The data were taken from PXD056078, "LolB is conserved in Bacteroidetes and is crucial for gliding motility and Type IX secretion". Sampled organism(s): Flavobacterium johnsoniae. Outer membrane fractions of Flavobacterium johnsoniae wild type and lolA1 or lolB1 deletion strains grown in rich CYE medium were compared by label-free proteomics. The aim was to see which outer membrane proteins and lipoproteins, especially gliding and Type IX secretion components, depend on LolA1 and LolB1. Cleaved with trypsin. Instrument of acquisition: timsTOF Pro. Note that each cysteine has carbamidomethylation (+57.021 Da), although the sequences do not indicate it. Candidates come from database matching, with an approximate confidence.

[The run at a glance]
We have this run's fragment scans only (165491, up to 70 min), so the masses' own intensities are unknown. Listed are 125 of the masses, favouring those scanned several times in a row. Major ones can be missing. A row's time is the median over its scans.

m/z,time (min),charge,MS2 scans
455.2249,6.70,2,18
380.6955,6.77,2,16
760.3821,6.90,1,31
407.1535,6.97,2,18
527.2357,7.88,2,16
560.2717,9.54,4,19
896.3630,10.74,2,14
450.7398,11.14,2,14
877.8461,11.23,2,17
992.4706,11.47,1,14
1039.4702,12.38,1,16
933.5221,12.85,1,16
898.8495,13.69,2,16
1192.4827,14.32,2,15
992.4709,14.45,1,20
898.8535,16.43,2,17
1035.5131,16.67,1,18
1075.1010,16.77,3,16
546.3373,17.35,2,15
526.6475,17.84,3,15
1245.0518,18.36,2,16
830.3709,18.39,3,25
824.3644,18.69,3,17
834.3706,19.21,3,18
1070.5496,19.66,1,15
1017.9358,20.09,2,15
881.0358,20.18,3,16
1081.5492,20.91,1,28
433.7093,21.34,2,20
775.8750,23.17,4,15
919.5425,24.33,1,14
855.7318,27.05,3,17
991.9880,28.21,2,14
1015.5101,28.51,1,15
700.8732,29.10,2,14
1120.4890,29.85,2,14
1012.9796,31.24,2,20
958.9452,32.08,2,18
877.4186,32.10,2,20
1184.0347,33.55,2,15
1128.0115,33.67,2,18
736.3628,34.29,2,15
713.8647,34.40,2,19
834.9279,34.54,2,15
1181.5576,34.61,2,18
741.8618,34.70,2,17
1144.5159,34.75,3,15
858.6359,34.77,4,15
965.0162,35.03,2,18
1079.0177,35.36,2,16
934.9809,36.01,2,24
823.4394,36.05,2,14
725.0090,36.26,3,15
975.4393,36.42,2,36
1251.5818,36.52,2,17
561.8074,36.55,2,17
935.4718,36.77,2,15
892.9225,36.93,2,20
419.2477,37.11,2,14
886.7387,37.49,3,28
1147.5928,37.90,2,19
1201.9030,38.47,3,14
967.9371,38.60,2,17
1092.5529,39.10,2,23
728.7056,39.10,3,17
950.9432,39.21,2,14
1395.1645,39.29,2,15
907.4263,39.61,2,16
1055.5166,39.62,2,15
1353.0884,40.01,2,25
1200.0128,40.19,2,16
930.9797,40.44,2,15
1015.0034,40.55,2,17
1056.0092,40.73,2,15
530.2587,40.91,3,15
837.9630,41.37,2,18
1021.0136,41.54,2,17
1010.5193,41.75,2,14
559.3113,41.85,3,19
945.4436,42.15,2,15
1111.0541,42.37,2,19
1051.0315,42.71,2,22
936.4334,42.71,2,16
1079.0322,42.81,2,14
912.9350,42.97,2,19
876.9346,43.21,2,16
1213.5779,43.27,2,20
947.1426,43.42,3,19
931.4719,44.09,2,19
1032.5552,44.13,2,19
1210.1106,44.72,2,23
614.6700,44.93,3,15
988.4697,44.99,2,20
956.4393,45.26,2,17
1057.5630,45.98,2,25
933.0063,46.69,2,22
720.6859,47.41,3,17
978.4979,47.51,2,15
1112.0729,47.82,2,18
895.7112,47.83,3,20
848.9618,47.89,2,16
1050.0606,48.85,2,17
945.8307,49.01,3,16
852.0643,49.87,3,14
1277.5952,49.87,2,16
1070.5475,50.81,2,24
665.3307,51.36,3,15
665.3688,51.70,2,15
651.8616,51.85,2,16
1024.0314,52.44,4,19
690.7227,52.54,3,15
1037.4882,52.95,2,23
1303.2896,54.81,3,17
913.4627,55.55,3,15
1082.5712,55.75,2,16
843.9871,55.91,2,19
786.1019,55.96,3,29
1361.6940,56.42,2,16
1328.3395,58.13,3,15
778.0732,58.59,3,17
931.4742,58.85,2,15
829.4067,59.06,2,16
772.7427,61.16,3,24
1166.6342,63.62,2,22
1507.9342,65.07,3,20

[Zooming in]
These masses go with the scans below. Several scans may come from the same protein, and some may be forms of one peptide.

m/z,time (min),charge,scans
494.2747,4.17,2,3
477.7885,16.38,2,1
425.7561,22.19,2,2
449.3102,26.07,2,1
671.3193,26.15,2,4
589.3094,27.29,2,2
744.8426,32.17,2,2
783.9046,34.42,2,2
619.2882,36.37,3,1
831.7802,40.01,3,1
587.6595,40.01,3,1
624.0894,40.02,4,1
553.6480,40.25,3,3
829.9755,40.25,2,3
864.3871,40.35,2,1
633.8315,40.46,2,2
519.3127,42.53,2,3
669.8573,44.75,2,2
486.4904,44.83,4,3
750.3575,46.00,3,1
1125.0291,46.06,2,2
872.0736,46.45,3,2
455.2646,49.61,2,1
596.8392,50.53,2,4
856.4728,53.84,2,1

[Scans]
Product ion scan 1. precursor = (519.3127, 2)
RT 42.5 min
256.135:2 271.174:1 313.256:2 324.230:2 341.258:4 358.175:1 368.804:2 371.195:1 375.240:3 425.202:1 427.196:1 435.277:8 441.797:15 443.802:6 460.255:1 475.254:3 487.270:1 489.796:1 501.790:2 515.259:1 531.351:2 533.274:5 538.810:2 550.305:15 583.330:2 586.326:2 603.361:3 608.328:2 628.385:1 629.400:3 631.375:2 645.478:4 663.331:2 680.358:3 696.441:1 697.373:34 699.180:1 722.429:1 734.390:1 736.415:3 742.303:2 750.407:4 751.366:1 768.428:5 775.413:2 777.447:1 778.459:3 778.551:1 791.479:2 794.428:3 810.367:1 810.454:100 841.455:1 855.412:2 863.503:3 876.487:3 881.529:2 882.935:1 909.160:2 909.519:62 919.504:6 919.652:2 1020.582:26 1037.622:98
Hits:
1) KVLFDFLR | 0.99
Fragment matches: y2-17 (271.174), a3 (313.256), b3-17 (324.230), b3 (341.258), y3 (435.277), y4-17 (533.274), y4 (550.305), b5-17 (586.326), b5 (603.361), y5-17 (680.358), y5 (697.373), a6 (722.429), b6 (750.407), y6 (810.454), b7 (863.503), y7 (909.519), precursor (1037.622)

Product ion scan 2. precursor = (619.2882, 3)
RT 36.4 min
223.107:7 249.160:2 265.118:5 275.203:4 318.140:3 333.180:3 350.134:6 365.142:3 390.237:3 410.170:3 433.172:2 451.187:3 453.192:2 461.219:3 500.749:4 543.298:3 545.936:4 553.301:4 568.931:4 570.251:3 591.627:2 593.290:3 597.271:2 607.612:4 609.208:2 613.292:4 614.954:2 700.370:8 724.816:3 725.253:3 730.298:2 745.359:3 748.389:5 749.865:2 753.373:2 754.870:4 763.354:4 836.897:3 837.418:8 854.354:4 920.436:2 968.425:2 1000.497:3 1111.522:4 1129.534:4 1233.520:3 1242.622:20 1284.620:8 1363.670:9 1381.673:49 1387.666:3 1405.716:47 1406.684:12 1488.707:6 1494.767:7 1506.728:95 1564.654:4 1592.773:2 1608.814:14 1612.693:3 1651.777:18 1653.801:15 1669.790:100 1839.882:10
Hits:
1) DAYTYLEYHFYDKK | 0.99
Fragment matches: YT internal (265.118), y2 (275.203), b3 (350.134), y3 (390.237), b4-18 (433.172), b4 (451.187), y7^2 (500.749), y4 (553.301), precursor-18^3 (613.292), y5 (700.370), b11-18^2 (724.816), y11-17^2 (745.359), y6 (837.418), y7 (1000.497), y8-18 (1111.522), y8 (1129.534), y9 (1242.622), y10-18 (1387.666), y11-18 (1488.707), y11 (1506.728), y12-18 (1651.777), y12 (1669.790)

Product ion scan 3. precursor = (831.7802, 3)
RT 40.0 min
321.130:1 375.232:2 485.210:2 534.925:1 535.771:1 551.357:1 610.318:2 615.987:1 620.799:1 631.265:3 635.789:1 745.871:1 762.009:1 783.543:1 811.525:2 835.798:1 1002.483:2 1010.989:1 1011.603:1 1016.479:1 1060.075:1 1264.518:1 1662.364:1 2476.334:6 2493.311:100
Hits:
1) TREEDPNKVNGEIEAPILIIDK | 0.60
Fragment matches: b11^2 (620.799), b5 (631.265), y7 (811.525), y9 (1011.603), precursor (2493.311)

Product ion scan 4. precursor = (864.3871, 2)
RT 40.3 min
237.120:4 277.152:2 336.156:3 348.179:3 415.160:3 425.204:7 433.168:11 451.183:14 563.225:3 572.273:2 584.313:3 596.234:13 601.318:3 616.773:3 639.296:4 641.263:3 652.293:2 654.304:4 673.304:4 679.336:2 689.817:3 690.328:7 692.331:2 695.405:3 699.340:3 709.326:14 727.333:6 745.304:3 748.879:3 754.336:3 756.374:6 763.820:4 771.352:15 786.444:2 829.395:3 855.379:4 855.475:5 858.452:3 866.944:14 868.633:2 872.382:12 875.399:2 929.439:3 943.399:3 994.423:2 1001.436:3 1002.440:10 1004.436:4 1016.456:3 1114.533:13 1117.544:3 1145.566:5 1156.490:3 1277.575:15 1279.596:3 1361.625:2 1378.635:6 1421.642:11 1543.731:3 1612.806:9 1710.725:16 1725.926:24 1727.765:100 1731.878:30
Compared with scan 2, this peptide measures about 128.08 Da lighter. Recurring here: that scan's b4. Moved by the same mass: scan 2's y5 to 572.273 (y4 here), y6 to 709.326 (y5 here), y8 to 1001.436 (y7 here), y9 to 1114.533 (y8 here), y11 to 1378.635 (y10 here).
Hits:
1) DAYTYLEYHFYDK | 0.99
Fragment matches: AYT internal (336.156), y3 (425.204), b4-18 (433.168), b4 (451.183), HFYD internal (563.225), y4 (572.273), b5-18 (596.234), y9^2 (639.296), b10^2 (652.293), y10^2 (689.817), a6 (699.340), y5 (709.326), b6 (727.333), y11^2 (771.352), precursor-18^2 (855.379), y6 (872.382), y7 (1001.436), y8 (1114.533), b9 (1156.490), y9 (1277.575), y10-17 (1361.625), y10 (1378.635), precursor (1727.765)

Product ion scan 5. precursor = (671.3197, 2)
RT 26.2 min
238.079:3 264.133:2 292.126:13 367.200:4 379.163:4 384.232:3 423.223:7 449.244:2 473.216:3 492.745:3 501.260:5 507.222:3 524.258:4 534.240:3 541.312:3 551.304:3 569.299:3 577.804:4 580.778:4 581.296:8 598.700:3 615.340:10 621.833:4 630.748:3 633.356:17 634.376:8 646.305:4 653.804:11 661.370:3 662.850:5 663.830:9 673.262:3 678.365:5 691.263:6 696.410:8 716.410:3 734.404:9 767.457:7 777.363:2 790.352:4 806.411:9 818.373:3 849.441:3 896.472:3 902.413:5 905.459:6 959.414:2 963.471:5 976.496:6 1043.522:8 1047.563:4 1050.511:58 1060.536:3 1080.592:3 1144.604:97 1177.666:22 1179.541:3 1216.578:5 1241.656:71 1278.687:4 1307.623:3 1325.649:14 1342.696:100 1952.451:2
Hits:
1) YQSNDTPIFEK | 0.99
Fragment matches: a2 (264.133), b2 (292.126), b3 (379.163), y3 (423.223), y10-18^2 (580.778), y5-18 (615.340), y5 (633.356), b6-18 (691.263), y6-18 (716.410), y6 (734.404), y7 (849.441), y8 (963.471), y9 (1050.511)

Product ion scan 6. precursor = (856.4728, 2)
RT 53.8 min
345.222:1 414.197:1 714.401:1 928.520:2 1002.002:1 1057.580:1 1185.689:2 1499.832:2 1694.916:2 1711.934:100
Hits:
1) NVAELEKDLQNLLGR | 0.90
Fragment matches: y3 (345.222), b4 (414.197), y12^2 (714.401), y8 (928.520), precursor (1711.934)

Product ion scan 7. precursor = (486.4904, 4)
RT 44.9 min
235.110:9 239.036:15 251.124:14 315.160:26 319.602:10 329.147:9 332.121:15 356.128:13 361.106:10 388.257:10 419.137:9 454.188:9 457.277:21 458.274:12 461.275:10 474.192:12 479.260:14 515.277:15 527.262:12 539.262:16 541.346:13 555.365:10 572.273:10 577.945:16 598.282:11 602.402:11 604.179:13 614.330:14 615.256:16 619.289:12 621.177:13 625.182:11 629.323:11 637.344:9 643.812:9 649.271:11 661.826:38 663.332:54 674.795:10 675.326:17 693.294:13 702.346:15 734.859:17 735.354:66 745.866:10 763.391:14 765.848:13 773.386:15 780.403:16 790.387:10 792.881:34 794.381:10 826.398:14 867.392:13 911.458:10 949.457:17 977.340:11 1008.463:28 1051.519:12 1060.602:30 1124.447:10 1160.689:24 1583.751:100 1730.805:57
Hits:
1) VLFDFLREEMSDDKAK | 0.90
Fragment matches: y4 (461.275), y6 (663.332), b11-18^2 (675.326), y12^2 (734.859), y7 (794.381), y13 (1583.751), y14 (1730.805)

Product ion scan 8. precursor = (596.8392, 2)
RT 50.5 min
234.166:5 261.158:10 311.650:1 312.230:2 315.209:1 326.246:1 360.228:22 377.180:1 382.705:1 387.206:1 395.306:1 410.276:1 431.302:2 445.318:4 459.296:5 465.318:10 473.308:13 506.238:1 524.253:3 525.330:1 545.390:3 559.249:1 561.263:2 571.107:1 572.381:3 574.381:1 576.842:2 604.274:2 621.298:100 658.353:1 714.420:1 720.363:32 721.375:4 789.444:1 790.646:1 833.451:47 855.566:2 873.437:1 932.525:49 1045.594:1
Hits:
1) FIVLVPFSDR | 0.99
Fragment matches: b2 (261.158), VLV internal (312.230), IVL internal (326.246), b3 (360.228), y3 (377.180), a4 (445.318), b4 (473.308), y4-18 (506.238), y4 (524.253), b5 (572.381), y5-17 (604.274), y5 (621.298), y6 (720.363), y7 (833.451), y8 (932.525), y9 (1045.594)

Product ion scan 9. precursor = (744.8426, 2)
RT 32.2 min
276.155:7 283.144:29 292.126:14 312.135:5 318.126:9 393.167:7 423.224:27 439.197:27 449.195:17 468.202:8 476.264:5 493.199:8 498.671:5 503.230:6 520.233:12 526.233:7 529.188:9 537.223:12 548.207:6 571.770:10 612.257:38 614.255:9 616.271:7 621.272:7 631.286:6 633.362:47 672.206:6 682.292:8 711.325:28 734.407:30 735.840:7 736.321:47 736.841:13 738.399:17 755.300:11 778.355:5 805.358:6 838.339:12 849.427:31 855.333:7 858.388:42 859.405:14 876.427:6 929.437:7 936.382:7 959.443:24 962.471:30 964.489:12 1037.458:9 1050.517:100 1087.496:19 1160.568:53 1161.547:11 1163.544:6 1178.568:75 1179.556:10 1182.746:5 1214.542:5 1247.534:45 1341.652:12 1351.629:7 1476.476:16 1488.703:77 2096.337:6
Against scan 5, this peptide measures about 147.05 Da heavier. The peaks in common include scan 5's y3, y5, y6, y7 and y9.
Hits:
1) FYQSNDTPIFEK | 0.90
Fragment matches: y2 (276.155), a2 (283.144), y3 (423.224), b3 (439.197), b4 (526.233), y5 (633.362), y6 (734.407), precursor-18^2 (735.840), b6 (755.300), b7-18 (838.339), y7 (849.427), b8-17 (936.382), y9 (1050.517), y10-18 (1160.568), y10-17 (1161.547), y10 (1178.568), precursor (1488.703)

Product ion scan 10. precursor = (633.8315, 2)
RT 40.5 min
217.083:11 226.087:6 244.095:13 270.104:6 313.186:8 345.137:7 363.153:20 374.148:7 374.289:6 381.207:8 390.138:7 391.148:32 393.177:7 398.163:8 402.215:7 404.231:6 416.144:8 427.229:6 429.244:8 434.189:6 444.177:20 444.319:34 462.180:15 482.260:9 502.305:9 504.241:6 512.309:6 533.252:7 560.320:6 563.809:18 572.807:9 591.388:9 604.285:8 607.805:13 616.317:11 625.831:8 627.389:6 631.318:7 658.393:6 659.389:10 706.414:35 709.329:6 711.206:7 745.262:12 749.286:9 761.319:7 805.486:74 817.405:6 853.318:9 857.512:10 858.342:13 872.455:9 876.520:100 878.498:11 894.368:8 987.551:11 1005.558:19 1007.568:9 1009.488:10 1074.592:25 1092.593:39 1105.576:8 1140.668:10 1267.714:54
Hits:
1) SSSEAVDFALLK | 0.99
Fragment matches: SE internal (217.083), b3-18 (244.095), a4 (363.153), b4 (391.148), a5 (434.189), b5-18 (444.177), y4 (444.319), b5 (462.180), y5 (591.388), y6 (706.414), y7 (805.486), y8 (876.520), y9-18 (987.551), y9 (1005.558), y10-18 (1074.592), y10 (1092.593)

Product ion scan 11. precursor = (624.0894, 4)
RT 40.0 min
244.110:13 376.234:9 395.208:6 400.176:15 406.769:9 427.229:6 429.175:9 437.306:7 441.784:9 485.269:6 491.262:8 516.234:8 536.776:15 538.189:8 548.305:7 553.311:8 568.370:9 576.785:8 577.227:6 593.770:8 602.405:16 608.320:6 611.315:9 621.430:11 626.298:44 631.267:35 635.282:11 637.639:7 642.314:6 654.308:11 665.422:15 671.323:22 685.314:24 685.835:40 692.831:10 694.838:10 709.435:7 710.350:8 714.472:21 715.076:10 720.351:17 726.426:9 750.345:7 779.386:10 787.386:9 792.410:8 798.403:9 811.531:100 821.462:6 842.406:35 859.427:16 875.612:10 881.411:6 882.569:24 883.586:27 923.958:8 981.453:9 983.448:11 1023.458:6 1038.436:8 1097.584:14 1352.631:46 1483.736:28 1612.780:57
Hits:
1) TREEDPNKVNGEIEAPILIIDK | 0.90
Fragment matches: y8^2 (441.784), b4 (516.234), b5 (631.267), PILIID internal (665.422), b12^2 (685.314), y6 (714.472), y7 (811.531), b16-18^2 (881.411), y8 (882.569), b12-17 (1352.631)

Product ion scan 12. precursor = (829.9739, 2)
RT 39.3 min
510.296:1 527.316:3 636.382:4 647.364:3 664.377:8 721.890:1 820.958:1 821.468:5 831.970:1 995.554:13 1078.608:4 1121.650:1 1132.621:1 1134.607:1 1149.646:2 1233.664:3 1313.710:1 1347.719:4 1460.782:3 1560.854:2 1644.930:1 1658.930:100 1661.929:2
Hits:
1) VVLNTHPFVAAYLSK | 0.99
Fragment matches: y4 (510.296), b5 (527.316), a6 (636.382), b6-17 (647.364), b6 (664.377), y13-18^2 (721.890), precursor-18^2 (820.958), precursor-17^2 (821.468), y9 (995.554), b10 (1078.608), a11 (1121.650), y10 (1132.621), b11 (1149.646), y11 (1233.664), y12 (1347.719), y13 (1460.782), precursor (1658.930)

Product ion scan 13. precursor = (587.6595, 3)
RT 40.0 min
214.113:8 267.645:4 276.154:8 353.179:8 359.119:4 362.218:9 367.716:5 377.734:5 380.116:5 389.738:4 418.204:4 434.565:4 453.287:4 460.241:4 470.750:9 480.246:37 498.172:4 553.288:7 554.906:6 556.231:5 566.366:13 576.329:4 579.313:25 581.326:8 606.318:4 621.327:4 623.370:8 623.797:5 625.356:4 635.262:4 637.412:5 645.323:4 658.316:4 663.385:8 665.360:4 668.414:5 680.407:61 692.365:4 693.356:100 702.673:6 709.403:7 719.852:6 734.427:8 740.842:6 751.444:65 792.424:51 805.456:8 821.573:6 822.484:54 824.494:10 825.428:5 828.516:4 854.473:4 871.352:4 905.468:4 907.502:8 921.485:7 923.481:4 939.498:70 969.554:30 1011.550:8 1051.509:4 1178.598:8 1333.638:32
Hits:
1) KPVAGLNAAFVNVGFEK | 0.99
Fragment matches: y2 (276.154), b8-17^2 (367.716), b5 (453.287), y4 (480.246), b6 (566.366), y5 (579.313), b7-17 (663.385), b7 (680.407), y6 (693.356), b8-17 (734.427), b8 (751.444), y7 (792.424), b9-17 (805.456), b9 (822.484), y8-18 (921.485), y8 (939.498), b10 (969.554), y11-17 (1178.598)

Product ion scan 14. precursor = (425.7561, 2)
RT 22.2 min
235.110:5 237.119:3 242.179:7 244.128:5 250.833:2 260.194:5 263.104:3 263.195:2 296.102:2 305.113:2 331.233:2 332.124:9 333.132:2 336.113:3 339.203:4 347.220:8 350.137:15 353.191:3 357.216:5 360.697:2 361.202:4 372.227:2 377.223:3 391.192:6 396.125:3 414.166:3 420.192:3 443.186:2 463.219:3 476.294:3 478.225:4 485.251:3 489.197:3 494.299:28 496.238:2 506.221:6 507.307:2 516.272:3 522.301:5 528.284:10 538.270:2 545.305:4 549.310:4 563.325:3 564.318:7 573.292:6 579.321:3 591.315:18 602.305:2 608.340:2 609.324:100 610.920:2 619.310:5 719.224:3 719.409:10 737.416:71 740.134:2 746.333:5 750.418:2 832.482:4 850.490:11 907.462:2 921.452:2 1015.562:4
Hits:
1) LKDFSLK | 0.45
2) IKDFSLK | 0.45
Fragment matches, assuming the first: FS internal (235.110), b4-17^2 (244.128), y2 (260.194), DF internal (263.104), DFS-18 internal (332.124), b3-18 (339.203), DFS internal (350.137), b3 (357.216), y6-17^2 (360.697), DFSL internal (463.219), y4-18 (476.294), y4 (494.299), b5-18 (573.292), b5 (591.315), y5 (609.324), y6-18 (719.409), y6 (737.416)

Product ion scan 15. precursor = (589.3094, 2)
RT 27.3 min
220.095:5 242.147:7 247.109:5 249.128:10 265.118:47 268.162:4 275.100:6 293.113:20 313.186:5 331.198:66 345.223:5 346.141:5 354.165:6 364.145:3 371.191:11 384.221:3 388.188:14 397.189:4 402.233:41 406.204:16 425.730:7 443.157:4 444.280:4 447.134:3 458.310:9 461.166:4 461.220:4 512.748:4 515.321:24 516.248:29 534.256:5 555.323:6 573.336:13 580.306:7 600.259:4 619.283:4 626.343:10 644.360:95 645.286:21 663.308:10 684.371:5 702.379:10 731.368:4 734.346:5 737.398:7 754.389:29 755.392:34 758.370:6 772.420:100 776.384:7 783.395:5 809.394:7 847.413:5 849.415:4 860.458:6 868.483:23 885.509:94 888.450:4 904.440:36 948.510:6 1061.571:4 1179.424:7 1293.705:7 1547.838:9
Hits:
1) EYLQEIAPSK | 0.99
Fragment matches: a2 (265.118), b2-18 (275.100), b2 (293.113), y3-18 (313.186), y3 (331.198), LQE internal (371.191), y4-18 (384.221), b3-18 (388.188), y4 (402.233), b3 (406.204), y5 (515.321), b4-18 (516.248), b4 (534.256), precursor-18^2 (580.306), y6-18 (626.343), y6 (644.360), b5-18 (645.286), b5 (663.308), y7-17 (755.392), b6-18 (758.370), y7 (772.420), b6 (776.384), b7 (847.413), y8-17 (868.483), y8 (885.509)

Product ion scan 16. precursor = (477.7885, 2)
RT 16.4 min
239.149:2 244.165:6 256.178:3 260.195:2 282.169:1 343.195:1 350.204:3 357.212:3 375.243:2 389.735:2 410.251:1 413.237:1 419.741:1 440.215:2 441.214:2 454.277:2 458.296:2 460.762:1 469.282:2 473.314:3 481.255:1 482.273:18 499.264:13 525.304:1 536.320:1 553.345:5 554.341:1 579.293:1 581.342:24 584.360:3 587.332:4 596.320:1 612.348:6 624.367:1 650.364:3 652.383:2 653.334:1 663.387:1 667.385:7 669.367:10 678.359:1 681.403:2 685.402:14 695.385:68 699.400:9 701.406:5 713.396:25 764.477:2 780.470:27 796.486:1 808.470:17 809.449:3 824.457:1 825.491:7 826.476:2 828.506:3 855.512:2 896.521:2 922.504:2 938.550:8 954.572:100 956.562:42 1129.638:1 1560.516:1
Hits:
1) VRPEVNIK | 0.99
Fragment matches: b2-17 (239.149), b2 (256.178), y2 (260.195), b5-18^2 (282.169), y6^2 (350.204), y3-17 (357.212), y7-17^2 (419.741), PEVN internal (440.215), a4 (454.277), precursor-17^2 (469.282), y4 (473.314), b4 (482.273), a5 (553.345), b5 (581.342), b6-17 (678.359), y6-18 (681.403), b6 (695.385), y6 (699.400), a7 (780.470), b7 (808.470), y7 (855.512), precursor (954.572)

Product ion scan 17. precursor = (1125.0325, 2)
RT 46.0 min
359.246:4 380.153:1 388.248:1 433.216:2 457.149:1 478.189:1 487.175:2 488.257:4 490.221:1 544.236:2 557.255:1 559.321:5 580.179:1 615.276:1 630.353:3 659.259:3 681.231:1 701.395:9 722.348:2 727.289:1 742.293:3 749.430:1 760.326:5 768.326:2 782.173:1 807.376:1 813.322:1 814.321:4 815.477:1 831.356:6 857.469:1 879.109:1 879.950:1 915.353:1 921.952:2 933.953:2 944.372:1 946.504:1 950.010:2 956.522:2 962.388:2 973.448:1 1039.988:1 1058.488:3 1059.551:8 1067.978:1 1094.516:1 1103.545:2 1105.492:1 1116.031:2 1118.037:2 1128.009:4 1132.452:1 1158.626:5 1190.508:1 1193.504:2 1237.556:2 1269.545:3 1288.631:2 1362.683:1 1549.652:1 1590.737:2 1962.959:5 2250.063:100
Hits:
1) ATNQEDTAMEVNMIAAAEIAR | 0.99
Fragment matches: y3 (359.246), b5 (544.236), y5 (559.321), y6 (630.353), b6 (659.259), y7 (701.395), b7-18 (742.293), b7 (760.326), b8-18 (813.322), b8-17 (814.321), b8 (831.356), b9-18 (944.372), b9 (962.388), y18-17^2 (973.448), y10 (1059.551), precursor-18^2 (1116.031), y11 (1158.626), b11 (1190.508), y18 (1962.959)

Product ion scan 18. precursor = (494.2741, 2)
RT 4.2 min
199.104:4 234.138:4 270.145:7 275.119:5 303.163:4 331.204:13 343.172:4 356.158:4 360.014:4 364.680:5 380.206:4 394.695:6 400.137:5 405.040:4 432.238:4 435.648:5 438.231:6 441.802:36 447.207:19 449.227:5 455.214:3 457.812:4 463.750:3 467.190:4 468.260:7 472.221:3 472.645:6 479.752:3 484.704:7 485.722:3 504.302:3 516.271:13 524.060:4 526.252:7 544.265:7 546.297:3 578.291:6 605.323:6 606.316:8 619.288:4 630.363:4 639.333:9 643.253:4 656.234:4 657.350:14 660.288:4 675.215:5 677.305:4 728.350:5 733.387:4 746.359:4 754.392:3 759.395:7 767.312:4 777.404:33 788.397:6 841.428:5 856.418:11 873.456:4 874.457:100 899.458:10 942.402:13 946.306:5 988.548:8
Hits:
1) LPTAHHPSK | 0.99
Fragment matches: PTA internal (270.145), y5^2 (303.163), y3 (331.204), y7-18^2 (380.206), y4 (468.260), PTAHH internal (544.265), y5 (605.323), b6-18 (639.333), b6 (657.350), b7 (754.392), y7-18 (759.395), y7 (777.404), b8 (841.428), y8 (874.457)

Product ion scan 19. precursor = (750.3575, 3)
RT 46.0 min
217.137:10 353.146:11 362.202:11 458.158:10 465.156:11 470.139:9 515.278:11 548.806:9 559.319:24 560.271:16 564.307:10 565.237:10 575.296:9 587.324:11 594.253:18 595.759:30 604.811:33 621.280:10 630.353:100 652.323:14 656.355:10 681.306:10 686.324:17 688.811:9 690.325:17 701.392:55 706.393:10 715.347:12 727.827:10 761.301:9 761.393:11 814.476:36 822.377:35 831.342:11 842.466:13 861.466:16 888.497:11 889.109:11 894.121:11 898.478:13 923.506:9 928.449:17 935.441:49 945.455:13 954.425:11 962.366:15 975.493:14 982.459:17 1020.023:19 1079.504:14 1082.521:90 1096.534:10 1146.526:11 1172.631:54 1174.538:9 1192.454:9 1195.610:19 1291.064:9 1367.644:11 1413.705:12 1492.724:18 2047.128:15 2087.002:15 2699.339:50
Same neutral mass as scan 17, in a different charge state and at about the same time. Shared peaks include scan 17's b8, y5, y6 and y7.
Hits:
1) ATNQEDTAMEVNMIAAAEIAR | 0.90
Fragment matches: y5 (559.319), y6 (630.353), y7 (701.392), y8 (814.476), b8 (831.342)

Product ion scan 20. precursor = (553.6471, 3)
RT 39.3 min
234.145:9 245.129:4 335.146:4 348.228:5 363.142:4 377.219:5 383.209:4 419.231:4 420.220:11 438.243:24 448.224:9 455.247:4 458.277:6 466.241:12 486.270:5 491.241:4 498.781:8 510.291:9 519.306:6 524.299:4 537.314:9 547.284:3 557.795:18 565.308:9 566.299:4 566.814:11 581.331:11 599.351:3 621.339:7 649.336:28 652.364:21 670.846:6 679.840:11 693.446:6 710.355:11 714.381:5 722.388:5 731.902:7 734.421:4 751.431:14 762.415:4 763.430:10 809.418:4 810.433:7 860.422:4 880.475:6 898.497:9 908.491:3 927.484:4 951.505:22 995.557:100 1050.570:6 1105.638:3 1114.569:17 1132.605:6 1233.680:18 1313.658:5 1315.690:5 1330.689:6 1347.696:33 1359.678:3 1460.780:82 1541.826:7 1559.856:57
The same neutral mass as scan 12, in a different charge state and at about the same time. Recurring here: that scan's y4, y9, y10, y11, y12 and y13.
Hits:
1) VVLNTHPFVAAYLSK | 0.99
Fragment matches: y2 (234.145), PF internal (245.129), AAYL internal (419.231), LNTH internal (466.241), PFVAA internal (486.270), y4 (510.291), y10-18^2 (557.795), y10^2 (566.814), y5 (581.331), PFVAAY internal (649.336), y6 (652.364), y13-17^2 (722.388), y7-17 (734.421), y7 (751.431), y8 (898.497), b8 (908.491), y9 (995.557), y10 (1132.605), y11 (1233.680), y12-17 (1330.689), y12 (1347.696), y13 (1460.780), y14-18 (1541.826), y14 (1559.856)

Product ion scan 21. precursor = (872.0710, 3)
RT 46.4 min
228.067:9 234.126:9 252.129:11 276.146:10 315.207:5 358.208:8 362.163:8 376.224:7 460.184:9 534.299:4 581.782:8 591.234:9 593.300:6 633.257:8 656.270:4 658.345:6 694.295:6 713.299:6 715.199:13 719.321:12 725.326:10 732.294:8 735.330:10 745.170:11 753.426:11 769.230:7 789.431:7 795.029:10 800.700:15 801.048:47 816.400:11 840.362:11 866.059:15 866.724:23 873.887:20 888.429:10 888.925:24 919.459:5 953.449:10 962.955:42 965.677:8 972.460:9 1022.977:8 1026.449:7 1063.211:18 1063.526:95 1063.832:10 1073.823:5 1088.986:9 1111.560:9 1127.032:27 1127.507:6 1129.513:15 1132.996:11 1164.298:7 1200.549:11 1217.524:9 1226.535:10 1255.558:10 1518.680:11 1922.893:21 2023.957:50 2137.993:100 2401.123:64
Hits:
1) DVFNDTFSGIQIDDEELYHQTK | 0.90
Fragment matches: y3-18 (358.208), y3 (376.224), y9^2 (581.782), b5 (591.234), y6 (789.431), y20^3 (800.700), y13^2 (816.400), precursor-18^3 (866.059), y15^2 (888.429), y16-17^2 (953.449), y19^2 (1127.032), y20^2 (1200.549), y12 (1518.680), y16 (1922.893), y17 (2023.957)

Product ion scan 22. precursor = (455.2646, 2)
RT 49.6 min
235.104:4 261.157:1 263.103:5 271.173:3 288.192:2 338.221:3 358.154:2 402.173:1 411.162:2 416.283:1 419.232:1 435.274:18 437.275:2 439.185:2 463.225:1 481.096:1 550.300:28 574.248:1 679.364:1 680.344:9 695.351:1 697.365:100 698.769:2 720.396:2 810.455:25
Relative to scan 1, the neutral mass is about 128.10 Da lighter. Shared peaks include that scan's y3, y4, y5 and y6.
Hits:
1) VLFDFLR | 0.99
Fragment matches: FD internal (263.103), y2-17 (271.173), y3 (435.274), y4 (550.300), y5-18 (679.364), y5-17 (680.344), y5 (697.365), y6 (810.455)

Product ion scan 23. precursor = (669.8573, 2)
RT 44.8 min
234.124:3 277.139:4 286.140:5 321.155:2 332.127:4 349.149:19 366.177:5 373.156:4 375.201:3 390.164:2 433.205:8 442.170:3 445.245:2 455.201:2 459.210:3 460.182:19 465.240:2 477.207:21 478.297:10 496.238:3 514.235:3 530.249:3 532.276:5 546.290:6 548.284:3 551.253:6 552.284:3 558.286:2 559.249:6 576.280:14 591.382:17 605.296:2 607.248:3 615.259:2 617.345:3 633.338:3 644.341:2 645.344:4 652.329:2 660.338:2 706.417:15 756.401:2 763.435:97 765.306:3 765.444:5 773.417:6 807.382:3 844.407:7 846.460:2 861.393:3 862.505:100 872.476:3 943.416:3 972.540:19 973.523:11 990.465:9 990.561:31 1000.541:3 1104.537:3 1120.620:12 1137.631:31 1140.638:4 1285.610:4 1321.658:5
Hits:
1) SNFQVGDIFIAK | 0.99
Fragment matches: GDI internal (286.140), a3 (321.155), b3-17 (332.127), b3 (349.149), FQV internal (375.201), GDIF internal (433.205), b4-17 (460.182), b4 (477.207), y4 (478.297), a5 (548.284), b5-17 (559.249), b5 (576.280), y5 (591.382), y11-18^2 (617.345), y6 (706.417), y7 (763.435), b8 (861.393), y8 (862.505), y9-18 (972.540), y9-17 (973.523), b9-18 (990.465), y9 (990.561), b10-17 (1104.537), y10-17 (1120.620), y10 (1137.631)

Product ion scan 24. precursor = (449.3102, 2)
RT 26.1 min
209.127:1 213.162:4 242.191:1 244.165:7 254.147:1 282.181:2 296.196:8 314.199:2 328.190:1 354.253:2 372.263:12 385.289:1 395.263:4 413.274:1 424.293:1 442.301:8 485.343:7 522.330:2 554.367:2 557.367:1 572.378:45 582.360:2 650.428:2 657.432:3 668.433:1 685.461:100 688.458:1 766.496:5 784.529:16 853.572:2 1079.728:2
Hits:
1) LVLSIKPK | 0.99
Fragment matches: b2 (213.162), y2 (244.165), y3-18 (354.253), y3 (372.263), b4-18 (395.263), b4 (413.274), LSIK internal (442.301), y4 (485.343), y5-18 (554.367), y5 (572.378), y6-17 (668.433), y6 (685.461), y7 (784.529)

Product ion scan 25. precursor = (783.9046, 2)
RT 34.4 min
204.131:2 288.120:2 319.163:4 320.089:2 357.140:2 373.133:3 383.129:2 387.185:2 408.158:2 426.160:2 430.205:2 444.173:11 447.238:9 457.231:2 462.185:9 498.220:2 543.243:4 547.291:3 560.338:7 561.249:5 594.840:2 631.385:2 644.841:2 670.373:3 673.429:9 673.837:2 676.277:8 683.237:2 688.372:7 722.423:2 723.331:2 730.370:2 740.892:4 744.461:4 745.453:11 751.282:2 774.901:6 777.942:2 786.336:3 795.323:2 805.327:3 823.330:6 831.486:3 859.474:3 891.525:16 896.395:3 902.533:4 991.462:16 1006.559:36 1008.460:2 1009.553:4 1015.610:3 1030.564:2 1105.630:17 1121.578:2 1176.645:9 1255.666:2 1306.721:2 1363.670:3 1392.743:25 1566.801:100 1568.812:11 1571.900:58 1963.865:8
Compared with scan 10, this peptide measures about 300.15 Da heavier. The peaks in common include that scan's b5. Moved by the same mass: scan 10's y4 to 744.461 (y7 here), y5 to 891.525 (y8 here), y6 to 1006.559 (y9 here), y7 to 1105.630 (y10 here), y8 to 1176.645 (y11 here).
Hits:
1) SSSEAVDFALLKDGK | 0.99
Fragment matches: y2 (204.131), SEA internal (288.120), y3 (319.163), b4-18 (373.133), SEAV internal (387.185), b5-18 (444.173), b5 (462.185), b6-18 (543.243), y5 (560.338), b6 (561.249), y12-17^2 (644.841), y6 (673.429), b13-17^2 (673.837), b7 (676.277), y13-17^2 (688.372), y7 (744.461), precursor-18^2 (774.901), b8-18 (805.327), y8 (891.525), y9 (1006.559), y10 (1105.630), y11 (1176.645), b13 (1363.670), y13 (1392.743), precursor (1566.801)

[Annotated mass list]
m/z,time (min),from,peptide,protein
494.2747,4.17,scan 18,LPTAHHPSK,Ribonuclease G (A0A1M5GG77)
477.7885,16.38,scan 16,VRPEVNIK,Ribonuclease G (A0A1M5GG77)
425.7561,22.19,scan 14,LKDFSLK (I or L uncertain),Ribonuclease G (A0A1M5GG77)
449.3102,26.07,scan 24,LVLSIKPK,Ribonuclease G (A0A1M5GG77)
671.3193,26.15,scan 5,YQSNDTPIFEK,Ribonuclease G (A0A1M5GG77)
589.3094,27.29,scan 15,EYLQEIAPSK,Ribonuclease G (A0A1M5GG77)
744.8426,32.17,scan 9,FYQSNDTPIFEK,Ribonuclease G (A0A1M5GG77)
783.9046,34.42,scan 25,SSSEAVDFALLKDGK,Ribonuclease G (A0A1M5GG77)
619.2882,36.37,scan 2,DAYTYLEYHFYDKK,Ribonuclease G (A0A1M5GG77)
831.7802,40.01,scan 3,TREEDPNKVNGEIEAPILIIDK (uncertain),"Ribonuclease G (A0A1M5GG77), if the peptide is right"
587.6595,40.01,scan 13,KPVAGLNAAFVNVGFEK,Ribonuclease G (A0A1M5GG77)
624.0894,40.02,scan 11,TREEDPNKVNGEIEAPILIIDK,Ribonuclease G (A0A1M5GG77)
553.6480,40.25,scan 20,VVLNTHPFVAAYLSK,Ribonuclease G (A0A1M5GG77)
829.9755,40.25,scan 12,VVLNTHPFVAAYLSK,Ribonuclease G (A0A1M5GG77)
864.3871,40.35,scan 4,DAYTYLEYHFYDK,Ribonuclease G (A0A1M5GG77)
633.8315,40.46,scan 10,SSSEAVDFALLK,Ribonuclease G (A0A1M5GG77)
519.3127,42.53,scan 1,KVLFDFLR,Ribonuclease G (A0A1M5GG77)
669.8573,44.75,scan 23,SNFQVGDIFIAK,Ribonuclease G (A0A1M5GG77)
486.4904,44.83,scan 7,VLFDFLREEMSDDKAK,Ribonuclease G (A0A1M5GG77)
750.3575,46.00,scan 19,ATNQEDTAMEVNMIAAAEIAR,Ribonuclease G (A0A1M5GG77)
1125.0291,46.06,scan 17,ATNQEDTAMEVNMIAAAEIAR,Ribonuclease G (A0A1M5GG77)
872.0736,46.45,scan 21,DVFNDTFSGIQIDDEELYHQTK,Ribonuclease G (A0A1M5GG77)
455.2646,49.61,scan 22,VLFDFLR,Ribonuclease G (A0A1M5GG77)
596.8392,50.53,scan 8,FIVLVPFSDR,Ribonuclease G (A0A1M5GG77)
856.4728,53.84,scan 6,NVAELEKDLQNLLGR,Ribonuclease G (A0A1M5GG77)

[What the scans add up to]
- Scans 1, 2, 4, 5, 6, 7, 8, 9, 10, 11, 12, 13, 14, 15, 16, 17, 18, 19, 20, 21, 22, 23, 24 and 25: 22 peptides of Ribonuclease G (SAMN05444388_101402, A0A1M5GG77). These scans cover residues 38-52, 63-74, 77-93, 121-127, 177-186, 205-212, 226-240, 248-256, 270-301, 307-318, 363-383, 408-424, 443-472, 487-501 and 524-537 of its 543 residues. Scan 3 may belong here too.